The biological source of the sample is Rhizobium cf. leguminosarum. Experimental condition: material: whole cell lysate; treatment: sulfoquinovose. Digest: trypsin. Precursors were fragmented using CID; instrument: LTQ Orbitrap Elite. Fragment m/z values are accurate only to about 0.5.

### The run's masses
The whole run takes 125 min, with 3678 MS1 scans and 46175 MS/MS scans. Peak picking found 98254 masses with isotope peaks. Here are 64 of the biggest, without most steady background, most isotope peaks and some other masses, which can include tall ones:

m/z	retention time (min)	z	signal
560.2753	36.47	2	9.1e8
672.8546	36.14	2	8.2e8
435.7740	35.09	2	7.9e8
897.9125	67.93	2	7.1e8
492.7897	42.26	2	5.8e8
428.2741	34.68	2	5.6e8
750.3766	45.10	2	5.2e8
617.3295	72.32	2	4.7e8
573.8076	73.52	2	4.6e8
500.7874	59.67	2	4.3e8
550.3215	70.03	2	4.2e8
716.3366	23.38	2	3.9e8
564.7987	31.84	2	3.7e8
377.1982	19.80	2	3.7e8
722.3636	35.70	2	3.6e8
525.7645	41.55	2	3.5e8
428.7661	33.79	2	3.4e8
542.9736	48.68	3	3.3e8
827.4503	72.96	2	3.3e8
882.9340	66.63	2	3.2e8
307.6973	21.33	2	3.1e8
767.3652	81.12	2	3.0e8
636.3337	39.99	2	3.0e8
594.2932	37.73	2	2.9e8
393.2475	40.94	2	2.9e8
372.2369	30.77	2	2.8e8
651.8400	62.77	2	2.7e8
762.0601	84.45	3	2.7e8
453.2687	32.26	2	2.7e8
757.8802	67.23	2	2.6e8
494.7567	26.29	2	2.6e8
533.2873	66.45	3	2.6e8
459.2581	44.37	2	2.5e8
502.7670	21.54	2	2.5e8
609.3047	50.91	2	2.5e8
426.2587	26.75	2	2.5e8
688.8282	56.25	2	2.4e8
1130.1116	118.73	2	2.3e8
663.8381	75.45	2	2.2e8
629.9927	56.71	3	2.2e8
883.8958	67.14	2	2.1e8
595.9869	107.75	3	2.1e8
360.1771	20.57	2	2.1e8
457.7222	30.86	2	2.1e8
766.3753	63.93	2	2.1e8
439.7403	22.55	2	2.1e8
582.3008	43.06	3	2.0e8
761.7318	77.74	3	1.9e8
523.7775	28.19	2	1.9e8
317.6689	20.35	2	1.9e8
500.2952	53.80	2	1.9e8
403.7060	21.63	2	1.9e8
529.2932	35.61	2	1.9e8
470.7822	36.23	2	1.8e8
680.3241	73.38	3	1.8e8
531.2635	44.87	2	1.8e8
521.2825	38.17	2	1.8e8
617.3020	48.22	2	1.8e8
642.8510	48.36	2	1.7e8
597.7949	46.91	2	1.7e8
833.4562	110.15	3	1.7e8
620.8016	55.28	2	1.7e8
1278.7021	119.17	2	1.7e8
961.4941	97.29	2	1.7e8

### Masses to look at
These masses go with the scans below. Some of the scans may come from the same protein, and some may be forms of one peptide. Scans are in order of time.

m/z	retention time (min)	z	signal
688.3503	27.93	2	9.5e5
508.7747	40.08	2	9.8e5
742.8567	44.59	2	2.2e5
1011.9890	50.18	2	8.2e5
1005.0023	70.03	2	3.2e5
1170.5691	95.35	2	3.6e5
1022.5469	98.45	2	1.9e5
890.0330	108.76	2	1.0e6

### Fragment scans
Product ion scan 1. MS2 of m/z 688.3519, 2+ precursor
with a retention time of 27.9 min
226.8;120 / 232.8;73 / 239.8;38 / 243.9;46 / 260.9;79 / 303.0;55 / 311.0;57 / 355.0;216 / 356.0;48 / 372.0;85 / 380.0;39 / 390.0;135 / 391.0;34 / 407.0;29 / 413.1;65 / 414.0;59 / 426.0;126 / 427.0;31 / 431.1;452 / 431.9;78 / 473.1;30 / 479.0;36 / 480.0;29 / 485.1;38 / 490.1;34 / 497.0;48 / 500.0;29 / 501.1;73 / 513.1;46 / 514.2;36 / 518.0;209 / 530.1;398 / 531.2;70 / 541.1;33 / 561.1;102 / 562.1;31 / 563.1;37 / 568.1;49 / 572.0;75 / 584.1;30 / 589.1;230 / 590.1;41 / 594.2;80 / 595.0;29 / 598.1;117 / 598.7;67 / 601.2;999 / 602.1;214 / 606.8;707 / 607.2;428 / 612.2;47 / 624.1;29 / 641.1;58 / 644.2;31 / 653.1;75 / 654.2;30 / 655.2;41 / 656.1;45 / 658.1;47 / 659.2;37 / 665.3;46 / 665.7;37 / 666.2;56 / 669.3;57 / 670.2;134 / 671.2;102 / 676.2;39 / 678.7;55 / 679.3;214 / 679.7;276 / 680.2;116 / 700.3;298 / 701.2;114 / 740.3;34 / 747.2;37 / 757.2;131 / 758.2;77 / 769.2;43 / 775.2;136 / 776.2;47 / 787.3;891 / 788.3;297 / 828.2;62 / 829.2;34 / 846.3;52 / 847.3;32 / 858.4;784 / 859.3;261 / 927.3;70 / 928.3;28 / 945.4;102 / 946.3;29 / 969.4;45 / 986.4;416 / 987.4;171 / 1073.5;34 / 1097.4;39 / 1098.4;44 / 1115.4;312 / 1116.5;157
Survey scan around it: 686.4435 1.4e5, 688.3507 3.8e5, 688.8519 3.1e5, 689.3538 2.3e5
Top candidate: YPEQASVAVQQR
Assignment confidence: high
Also possible: nothing close
Protein: Substrate-binding domain-containing protein (HFO42_05320, A0AAJ1ECJ9, Rhizobium leguminosarum)
Ion assignments:
* 303.0 = y2
* 431.1 = y3
* 530.1 = y4
* 601.2 = y5
* 700.3 = y6
* 787.3 = y7
* 858.4 = y8
* 986.4 = y9
* 1115.4 = y10
* 606.8 = y11^2
* 260.9 = b2
* 390.0 = b3
* 518.0 = b4
* 589.1 = b5
* 676.2 = b6
* 775.2 = b7
* 846.3 = b8
* 945.4 = b9
* 1073.5 = b10
* 413.1 = y3-H2O
* 513.1 = y4-NH3
* 969.4 = y9-NH3
* 1098.4 = y10-NH3
* 372.0 = b3-H2O
* 500.0 = b4-H2O
* 501.1 = b4-NH3
* 572.0 = b5-NH3
* 658.1 = b6-H2O
* 757.2 = b7-H2O
* 828.2 = b8-H2O
* 927.3 = b9-H2O
* 490.1 = a4
* 561.1 = a5
* 679.3 = prec-H2O^2
* 391.0 = b3 13C
* 431.9 = y3 13C
* 531.2 = y4 13C
* 590.1 = b5 13C
* 602.1 = y5 13C
* 701.2 = y6 13C
* 776.2 = b7 13C
* 788.3 = y7 13C
* 847.3 = b8 13C
* 859.3 = y8 13C
* 946.3 = b9 13C
* 987.4 = y9 13C
* 1116.5 = y10 13C

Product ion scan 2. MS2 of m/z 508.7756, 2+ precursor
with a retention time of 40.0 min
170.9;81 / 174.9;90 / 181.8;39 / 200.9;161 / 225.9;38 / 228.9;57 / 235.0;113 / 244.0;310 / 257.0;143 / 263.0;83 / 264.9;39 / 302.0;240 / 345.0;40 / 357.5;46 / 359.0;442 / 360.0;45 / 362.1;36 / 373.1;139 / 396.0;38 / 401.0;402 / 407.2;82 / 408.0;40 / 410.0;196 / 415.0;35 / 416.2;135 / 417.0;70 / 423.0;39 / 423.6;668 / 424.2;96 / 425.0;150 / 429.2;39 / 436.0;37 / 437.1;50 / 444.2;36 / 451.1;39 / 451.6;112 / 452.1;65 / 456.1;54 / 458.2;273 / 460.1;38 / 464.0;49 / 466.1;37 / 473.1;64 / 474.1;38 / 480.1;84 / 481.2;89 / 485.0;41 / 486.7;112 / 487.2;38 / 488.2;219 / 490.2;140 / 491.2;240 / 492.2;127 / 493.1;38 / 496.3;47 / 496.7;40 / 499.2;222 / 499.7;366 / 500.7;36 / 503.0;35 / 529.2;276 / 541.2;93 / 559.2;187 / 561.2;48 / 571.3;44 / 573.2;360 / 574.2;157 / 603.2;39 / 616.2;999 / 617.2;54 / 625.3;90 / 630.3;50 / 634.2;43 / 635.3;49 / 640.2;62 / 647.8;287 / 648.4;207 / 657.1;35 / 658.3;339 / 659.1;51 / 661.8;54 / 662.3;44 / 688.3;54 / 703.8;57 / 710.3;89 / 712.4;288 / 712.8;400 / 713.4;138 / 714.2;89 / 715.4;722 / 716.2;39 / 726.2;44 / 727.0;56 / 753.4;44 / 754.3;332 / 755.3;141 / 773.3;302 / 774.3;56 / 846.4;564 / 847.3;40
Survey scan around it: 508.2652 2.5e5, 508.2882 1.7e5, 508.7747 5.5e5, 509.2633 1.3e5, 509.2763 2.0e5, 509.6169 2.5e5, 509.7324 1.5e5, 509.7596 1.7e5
Top candidate: GIMVSAVDPK
Assignment confidence: high
Also possible: nothing close
Protein: Substrate-binding domain-containing protein (HFO42_05320, A0AAJ1ECJ9, Rhizobium leguminosarum)
Ion assignments:
* 244.0 = y2
* 359.0 = y3
* 458.2 = y4
* 529.2 = y5
* 616.2 = y6
* 715.4 = y7
* 846.4 = y8
* 423.6 = y8^2
* 170.9 = b2
* 302.0 = b3
* 401.0 = b4
* 488.2 = b5
* 559.2 = b6
* 658.3 = b7
* 773.3 = b8
* 541.2 = b6-H2O
* 640.2 = b7-H2O
* 373.1 = a4
* 630.3 = a7
* 499.7 = prec-H2O^2
* 360.0 = y3 13C
* 617.2 = y6 13C
* 659.1 = b7 13C
* 716.2 = y7 13C
* 774.3 = b8 13C
* 847.3 = y8 13C

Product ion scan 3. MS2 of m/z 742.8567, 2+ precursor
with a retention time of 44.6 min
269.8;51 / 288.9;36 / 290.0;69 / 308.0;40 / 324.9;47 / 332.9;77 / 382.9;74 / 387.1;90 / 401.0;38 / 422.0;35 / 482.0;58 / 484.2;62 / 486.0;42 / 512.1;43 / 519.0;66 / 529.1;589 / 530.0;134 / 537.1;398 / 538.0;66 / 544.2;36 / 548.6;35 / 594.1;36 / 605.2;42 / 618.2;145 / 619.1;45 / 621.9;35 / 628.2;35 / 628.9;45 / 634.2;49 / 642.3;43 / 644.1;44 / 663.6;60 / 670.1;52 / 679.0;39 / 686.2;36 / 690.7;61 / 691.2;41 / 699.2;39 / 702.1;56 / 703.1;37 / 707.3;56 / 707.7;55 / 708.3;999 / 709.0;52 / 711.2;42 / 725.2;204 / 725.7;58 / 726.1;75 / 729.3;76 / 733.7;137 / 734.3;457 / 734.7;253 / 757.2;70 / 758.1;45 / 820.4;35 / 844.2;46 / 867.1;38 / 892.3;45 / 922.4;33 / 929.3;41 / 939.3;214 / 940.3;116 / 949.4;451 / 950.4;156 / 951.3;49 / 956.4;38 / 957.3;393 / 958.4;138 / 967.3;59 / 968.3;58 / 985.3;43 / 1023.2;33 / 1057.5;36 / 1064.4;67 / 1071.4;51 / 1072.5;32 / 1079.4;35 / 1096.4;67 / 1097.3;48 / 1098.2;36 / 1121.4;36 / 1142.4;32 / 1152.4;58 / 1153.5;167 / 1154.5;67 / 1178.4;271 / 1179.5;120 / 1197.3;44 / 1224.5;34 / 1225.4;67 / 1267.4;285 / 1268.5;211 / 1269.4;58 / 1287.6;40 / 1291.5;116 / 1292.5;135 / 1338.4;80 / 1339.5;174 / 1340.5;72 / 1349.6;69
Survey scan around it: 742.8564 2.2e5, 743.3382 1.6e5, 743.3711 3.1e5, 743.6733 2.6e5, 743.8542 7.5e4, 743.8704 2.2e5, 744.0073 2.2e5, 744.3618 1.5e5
Top candidate: AGFIESFDREDAK
Assignment confidence: medium
Also possible: nothing close
Protein: STAS domain-containing protein (A4U53_05480, A0A179BHN3, Rhizobium leguminosarum), if the peptide is right
Ion assignments:
* 618.2 = y5
* 967.3 = y8
* 1096.4 = y9
* 867.1 = b8
* 1152.4 = b10
* 1267.4 = b11
* 1338.4 = b12
* 1079.4 = y9-NH3
* 1339.5 = y11-NH3
* 733.7 = prec-H2O^2
* 734.7 = prec-NH3^2
* 619.1 = y5 13C
* 1097.3 = y9 13C
* 1268.5 = b11 13C
* 1340.5 = y11-NH3 13C

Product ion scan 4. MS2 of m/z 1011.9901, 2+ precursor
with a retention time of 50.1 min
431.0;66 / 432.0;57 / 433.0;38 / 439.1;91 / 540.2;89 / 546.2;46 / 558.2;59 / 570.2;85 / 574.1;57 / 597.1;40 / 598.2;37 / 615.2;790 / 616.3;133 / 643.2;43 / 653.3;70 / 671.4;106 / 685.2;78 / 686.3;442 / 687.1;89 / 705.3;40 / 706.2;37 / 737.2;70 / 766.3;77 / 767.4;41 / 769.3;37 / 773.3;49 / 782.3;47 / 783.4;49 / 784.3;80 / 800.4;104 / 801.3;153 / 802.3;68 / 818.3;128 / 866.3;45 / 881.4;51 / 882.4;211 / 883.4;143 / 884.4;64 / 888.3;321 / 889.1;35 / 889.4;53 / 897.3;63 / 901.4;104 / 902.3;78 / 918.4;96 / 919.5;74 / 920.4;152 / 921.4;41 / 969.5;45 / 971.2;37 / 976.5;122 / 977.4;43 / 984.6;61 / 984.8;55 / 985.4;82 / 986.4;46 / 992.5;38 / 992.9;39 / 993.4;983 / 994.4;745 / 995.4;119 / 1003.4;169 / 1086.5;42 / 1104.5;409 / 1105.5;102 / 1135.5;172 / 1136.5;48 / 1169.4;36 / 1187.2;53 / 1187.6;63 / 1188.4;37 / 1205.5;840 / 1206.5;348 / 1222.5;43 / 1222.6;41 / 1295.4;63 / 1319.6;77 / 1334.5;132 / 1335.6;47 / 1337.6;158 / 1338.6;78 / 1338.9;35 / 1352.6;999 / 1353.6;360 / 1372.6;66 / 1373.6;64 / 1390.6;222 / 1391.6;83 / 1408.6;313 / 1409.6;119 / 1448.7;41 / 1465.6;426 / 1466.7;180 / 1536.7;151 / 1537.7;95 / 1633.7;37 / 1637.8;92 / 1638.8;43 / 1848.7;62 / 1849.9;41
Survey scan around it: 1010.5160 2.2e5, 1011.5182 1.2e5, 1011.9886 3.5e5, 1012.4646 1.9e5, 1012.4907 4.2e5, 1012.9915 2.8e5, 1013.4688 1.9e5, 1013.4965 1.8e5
Top candidate: IGSQTALFTTDSDAPQTNR
Assignment confidence: high
Also possible: nothing close
Protein: Substrate-binding domain-containing protein (HFO42_05320, A0AAJ1ECJ9, Rhizobium leguminosarum)
Ion assignments:
* 615.2 = y5
* 686.3 = y6
* 888.3 = y8
* 1104.5 = y10
* 1205.5 = y11
* 1352.6 = y12
* 1465.6 = y13
* 1536.7 = y14
* 1637.8 = y15
* 558.2 = b6
* 671.4 = b7
* 818.3 = b8
* 919.5 = b9
* 1135.5 = b11
* 1222.5 = b12
* 1337.6 = b13
* 1408.6 = b14
* 1633.7 = b16
* 1848.7 = b18
* 784.3 = y7-NH3
* 985.4 = y9-H2O
* 1086.5 = y10-H2O
* 1334.5 = y12-H2O
* 540.2 = b6-H2O
* 653.3 = b7-H2O
* 800.4 = b8-H2O
* 901.4 = b9-H2O
* 1319.6 = b13-H2O
* 1390.6 = b14-H2O
* 643.2 = a7
* 992.5 = a10
* 801.3 = y7 or b8-NH3
* 616.3 = y5 13C
* 687.1 = y6 13C
* 889.1 = y8 13C
* 1105.5 = y10 13C
* 1136.5 = b11 13C
* 1206.5 = y11 13C
* 1338.6 = b13 13C
* 1353.6 = y12 13C
* 1409.6 = b14 13C
* 1466.7 = y13 13C
* 1537.7 = y14 13C
* 1638.8 = y15 13C
* 1849.9 = b18 13C

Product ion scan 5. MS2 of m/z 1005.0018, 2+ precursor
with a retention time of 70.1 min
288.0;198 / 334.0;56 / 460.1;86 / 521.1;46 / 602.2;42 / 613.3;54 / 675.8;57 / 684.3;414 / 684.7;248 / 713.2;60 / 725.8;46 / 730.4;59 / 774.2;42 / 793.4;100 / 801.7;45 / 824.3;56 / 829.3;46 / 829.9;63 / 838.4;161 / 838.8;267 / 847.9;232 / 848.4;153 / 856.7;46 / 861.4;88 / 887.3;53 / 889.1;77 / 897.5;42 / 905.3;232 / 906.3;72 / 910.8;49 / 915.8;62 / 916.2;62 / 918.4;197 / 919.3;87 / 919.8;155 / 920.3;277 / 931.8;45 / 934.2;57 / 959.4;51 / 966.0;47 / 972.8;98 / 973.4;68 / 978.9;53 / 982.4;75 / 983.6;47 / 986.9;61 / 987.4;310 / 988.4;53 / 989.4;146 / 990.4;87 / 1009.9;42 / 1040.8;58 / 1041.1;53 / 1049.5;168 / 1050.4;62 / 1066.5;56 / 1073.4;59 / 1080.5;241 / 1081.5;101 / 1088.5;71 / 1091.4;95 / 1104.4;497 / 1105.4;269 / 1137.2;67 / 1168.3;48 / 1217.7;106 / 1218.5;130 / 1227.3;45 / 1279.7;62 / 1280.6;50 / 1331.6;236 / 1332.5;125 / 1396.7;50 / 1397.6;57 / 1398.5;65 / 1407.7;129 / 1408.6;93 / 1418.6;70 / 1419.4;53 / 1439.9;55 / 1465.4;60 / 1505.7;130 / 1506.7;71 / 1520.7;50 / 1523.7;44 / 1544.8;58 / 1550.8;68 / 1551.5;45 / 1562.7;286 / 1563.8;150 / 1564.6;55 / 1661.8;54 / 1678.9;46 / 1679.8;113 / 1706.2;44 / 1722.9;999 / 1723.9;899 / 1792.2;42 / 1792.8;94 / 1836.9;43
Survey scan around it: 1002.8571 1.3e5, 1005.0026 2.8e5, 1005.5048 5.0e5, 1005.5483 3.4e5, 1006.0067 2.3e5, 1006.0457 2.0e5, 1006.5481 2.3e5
Top candidate: VAYIGSSNIDAGMQAAEIAK
Assignment confidence: high
Also possible: nothing close
Protein: Substrate-binding domain-containing protein (HFO42_05320, A0AAJ1ECJ9, Rhizobium leguminosarum)
Ion assignments:
* 460.1 = y4
* 602.2 = y6
* 730.4 = y7
* 861.4 = y8
* 918.4 = y9
* 989.4 = y10
* 1104.4 = y11
* 1217.7 = y12
* 1331.6 = y13
* 1418.6 = y14
* 1505.7 = y15
* 1562.7 = y16
* 838.4 = y17^2
* 919.8 = y18^2
* 905.3 = b9
* 1091.4 = b11
* 1279.7 = b13
* 1407.7 = b14
* 713.2 = y7-NH3
* 1544.8 = y16-H2O
* 1073.4 = b11-H2O
* 1661.8 = b17-NH3
* 906.3 = b9 13C
* 919.3 = y9 13C
* 990.4 = y10 13C
* 1105.4 = y11 13C
* 1280.6 = b13 13C
* 1332.5 = y13 13C
* 1408.6 = b14 13C
* 1419.4 = y14 13C
* 1506.7 = y15 13C
* 1563.8 = y16 13C

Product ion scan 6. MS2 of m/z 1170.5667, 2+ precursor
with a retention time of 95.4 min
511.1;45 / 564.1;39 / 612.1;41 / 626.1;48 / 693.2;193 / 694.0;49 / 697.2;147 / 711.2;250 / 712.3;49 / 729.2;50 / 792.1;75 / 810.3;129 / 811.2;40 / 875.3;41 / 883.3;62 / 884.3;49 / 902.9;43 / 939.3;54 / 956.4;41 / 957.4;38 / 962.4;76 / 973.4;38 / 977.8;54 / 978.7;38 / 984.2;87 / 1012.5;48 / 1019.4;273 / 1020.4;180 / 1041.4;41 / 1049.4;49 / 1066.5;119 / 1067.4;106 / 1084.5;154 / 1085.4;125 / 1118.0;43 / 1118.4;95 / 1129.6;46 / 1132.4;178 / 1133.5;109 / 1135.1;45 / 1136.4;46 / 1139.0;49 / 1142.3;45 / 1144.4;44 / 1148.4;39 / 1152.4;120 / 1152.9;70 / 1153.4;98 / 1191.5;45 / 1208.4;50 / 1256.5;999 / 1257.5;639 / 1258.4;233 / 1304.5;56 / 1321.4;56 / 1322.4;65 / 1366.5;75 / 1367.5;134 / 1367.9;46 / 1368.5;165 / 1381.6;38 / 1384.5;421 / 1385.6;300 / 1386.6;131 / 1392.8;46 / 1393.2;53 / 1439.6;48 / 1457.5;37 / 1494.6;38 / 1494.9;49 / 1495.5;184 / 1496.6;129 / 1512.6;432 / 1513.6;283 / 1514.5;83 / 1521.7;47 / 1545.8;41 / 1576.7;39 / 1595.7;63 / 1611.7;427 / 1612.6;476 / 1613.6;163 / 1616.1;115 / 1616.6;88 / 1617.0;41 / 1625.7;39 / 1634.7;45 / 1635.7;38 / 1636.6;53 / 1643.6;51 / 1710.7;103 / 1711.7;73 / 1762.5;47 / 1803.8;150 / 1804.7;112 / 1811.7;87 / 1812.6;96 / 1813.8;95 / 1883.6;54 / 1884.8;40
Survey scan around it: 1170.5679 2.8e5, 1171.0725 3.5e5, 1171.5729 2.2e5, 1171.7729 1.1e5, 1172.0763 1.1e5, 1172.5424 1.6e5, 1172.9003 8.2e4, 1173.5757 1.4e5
Top candidate: EGTVAATVVQQPFEWAYQGMK
Assignment confidence: high
Also possible: nothing close
Protein: Substrate-binding domain-containing protein (HFO42_05320, A0AAJ1ECJ9, Rhizobium leguminosarum)
Ion assignments:
* 626.1 = y5
* 697.2 = y6
* 883.3 = y7
* 1012.5 = y8
* 1256.5 = y10
* 1384.5 = y11
* 1512.6 = y12
* 1611.7 = y13
* 1710.7 = y14
* 1811.7 = y15
* 956.4 = b10
* 1084.5 = b11
* 1643.6 = b15
* 1366.5 = y11-H2O
* 1367.5 = y11-NH3
* 1494.6 = y12-H2O
* 1495.5 = y12-NH3
* 511.1 = b6-H2O
* 711.2 = b8-H2O
* 810.3 = b9-H2O
* 939.3 = b10-NH3
* 1066.5 = b11-H2O
* 1439.6 = b14-H2O
* 1625.7 = b15-H2O
* 811.2 = b9-H2O 13C
* 1085.4 = b11 13C
* 1257.5 = y10 13C
* 1385.6 = y11 13C
* 1496.6 = y12-NH3 13C
* 1513.6 = y12 13C
* 1612.6 = y13 13C
* 1711.7 = y14 13C
* 1812.6 = y15 13C

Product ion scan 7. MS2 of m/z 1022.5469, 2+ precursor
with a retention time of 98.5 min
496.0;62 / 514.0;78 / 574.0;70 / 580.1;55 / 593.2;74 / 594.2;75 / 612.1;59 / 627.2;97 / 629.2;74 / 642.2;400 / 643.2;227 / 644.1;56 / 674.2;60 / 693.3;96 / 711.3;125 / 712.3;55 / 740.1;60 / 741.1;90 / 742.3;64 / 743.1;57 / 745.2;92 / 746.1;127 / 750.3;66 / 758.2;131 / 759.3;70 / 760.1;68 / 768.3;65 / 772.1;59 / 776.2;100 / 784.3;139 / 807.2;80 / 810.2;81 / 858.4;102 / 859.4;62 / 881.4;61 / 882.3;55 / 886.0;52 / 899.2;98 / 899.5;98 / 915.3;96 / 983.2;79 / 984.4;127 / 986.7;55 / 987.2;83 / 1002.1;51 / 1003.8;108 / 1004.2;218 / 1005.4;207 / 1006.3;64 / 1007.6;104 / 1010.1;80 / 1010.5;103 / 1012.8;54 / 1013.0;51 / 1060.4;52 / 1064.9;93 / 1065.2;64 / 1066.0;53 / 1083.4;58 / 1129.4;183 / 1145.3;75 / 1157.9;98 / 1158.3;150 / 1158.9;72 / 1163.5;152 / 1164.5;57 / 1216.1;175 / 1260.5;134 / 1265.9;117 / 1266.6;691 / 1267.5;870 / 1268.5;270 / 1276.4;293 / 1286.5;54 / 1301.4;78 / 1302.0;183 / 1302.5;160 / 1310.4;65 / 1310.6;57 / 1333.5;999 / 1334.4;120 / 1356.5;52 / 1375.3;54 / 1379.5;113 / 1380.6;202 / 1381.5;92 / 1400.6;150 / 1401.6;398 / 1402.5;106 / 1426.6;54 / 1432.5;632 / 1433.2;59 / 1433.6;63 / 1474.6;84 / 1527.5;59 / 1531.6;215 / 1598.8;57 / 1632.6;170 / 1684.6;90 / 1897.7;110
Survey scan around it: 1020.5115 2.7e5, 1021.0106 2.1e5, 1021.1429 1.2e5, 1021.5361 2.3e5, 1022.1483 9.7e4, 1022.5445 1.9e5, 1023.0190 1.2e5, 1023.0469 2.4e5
Top candidate: LGQITVVGFDDDPITLGGVK
Assignment confidence: high
Also possible: nothing close
Protein: Substrate-binding domain-containing protein (HFO42_05320, A0AAJ1ECJ9, Rhizobium leguminosarum)
Ion assignments:
* 784.3 = y8
* 899.2 = y9
* 1129.4 = y11
* 1276.4 = y12
* 1333.5 = y13
* 1432.5 = y14
* 1531.6 = y15
* 1632.6 = y16
* 612.1 = b6
* 711.3 = b7
* 768.3 = b8
* 915.3 = b9
* 1145.3 = b11
* 1260.5 = b12
* 1684.6 = b16
* 1897.7 = b19
* 881.4 = y9-H2O
* 496.0 = b5-NH3
* 594.2 = b6-H2O
* 693.3 = b7-H2O
* 750.3 = b8-H2O
* 712.3 = b7 13C
* 1334.4 = y13 13C

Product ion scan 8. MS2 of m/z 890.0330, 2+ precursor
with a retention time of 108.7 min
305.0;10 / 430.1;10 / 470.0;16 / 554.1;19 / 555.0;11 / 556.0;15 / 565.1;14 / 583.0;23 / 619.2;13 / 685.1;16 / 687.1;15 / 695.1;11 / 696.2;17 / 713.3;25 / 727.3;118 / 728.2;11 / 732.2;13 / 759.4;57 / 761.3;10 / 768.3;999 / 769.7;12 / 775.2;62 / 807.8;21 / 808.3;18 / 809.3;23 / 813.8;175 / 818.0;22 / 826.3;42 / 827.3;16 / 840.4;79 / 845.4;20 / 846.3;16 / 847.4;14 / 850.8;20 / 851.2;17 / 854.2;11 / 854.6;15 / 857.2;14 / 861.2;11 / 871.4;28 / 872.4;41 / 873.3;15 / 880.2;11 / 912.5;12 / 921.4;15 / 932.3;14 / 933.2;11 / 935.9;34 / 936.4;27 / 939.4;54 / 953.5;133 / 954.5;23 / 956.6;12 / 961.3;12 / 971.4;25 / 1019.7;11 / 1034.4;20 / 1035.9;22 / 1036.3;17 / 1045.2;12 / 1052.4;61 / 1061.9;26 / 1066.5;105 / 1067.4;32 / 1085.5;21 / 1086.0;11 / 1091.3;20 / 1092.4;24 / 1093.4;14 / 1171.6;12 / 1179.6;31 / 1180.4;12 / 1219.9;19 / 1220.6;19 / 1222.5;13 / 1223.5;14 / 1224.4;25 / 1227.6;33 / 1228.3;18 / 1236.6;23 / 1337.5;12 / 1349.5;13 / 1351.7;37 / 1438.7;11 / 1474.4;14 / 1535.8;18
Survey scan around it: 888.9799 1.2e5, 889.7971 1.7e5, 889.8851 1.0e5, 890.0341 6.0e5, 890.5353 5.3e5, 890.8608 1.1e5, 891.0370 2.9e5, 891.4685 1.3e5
Top candidate: SGVPSN[+0.9840]GLIIIPTVIIGK
Assignment confidence: fairly high
Also possible: nothing close
Protein: Substrate-binding domain-containing protein (HFO42_05320, A0AAJ1ECJ9, Rhizobium leguminosarum)
Ion assignments:
* 727.3 = y7
* 840.4 = y8
* 953.5 = y9
* 1066.5 = y10
* 1179.6 = y11
* 1236.6 = y12
* 1351.7 = y13
* 768.3 = y15^2
* 818.0 = y16^2
* 713.3 = b8
* 826.3 = b9
* 939.4 = b10
* 1052.4 = b11
* 759.4 = y15-H2O^2
* 583.0 = b7-NH3
* 728.2 = y7 13C
* 827.3 = b9 13C
* 954.5 = y9 13C
* 1067.4 = y10 13C

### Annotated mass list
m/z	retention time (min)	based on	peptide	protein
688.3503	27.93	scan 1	YPEQASVAVQQR	Substrate-binding domain-containing protein (A0AAJ1ECJ9)
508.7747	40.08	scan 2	GIMVSAVDPK	Substrate-binding domain-containing protein (A0AAJ1ECJ9)
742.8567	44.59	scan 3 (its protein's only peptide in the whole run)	AGFIESFDREDAK (uncertain)	STAS domain-containing protein (A0A179BHN3), if the peptide is right (rests on one peptide)
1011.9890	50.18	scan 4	IGSQTALFTTDSDAPQTNR	Substrate-binding domain-containing protein (A0AAJ1ECJ9)
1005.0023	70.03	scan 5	VAYIGSSNIDAGMQAAEIAK	Substrate-binding domain-containing protein (A0AAJ1ECJ9)
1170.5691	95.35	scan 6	EGTVAATVVQQPFEWAYQGMK	Substrate-binding domain-containing protein (A0AAJ1ECJ9)
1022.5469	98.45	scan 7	LGQITVVGFDDDPITLGGVK	Substrate-binding domain-containing protein (A0AAJ1ECJ9)
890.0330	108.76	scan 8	SGVPSN[+0.9840]GLIIIPTVIIGK	Substrate-binding domain-containing protein (A0AAJ1ECJ9)

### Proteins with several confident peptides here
- Scans 1, 2, 4, 5, 6, 7 and 8: 7 peptides of Substrate-binding domain-containing protein (HFO42_05320, A0AAJ1ECJ9, Rhizobium leguminosarum). These scans cover residues 67-78, 90-99, 108-146, 236-276 and 287-304 of its 320 residues.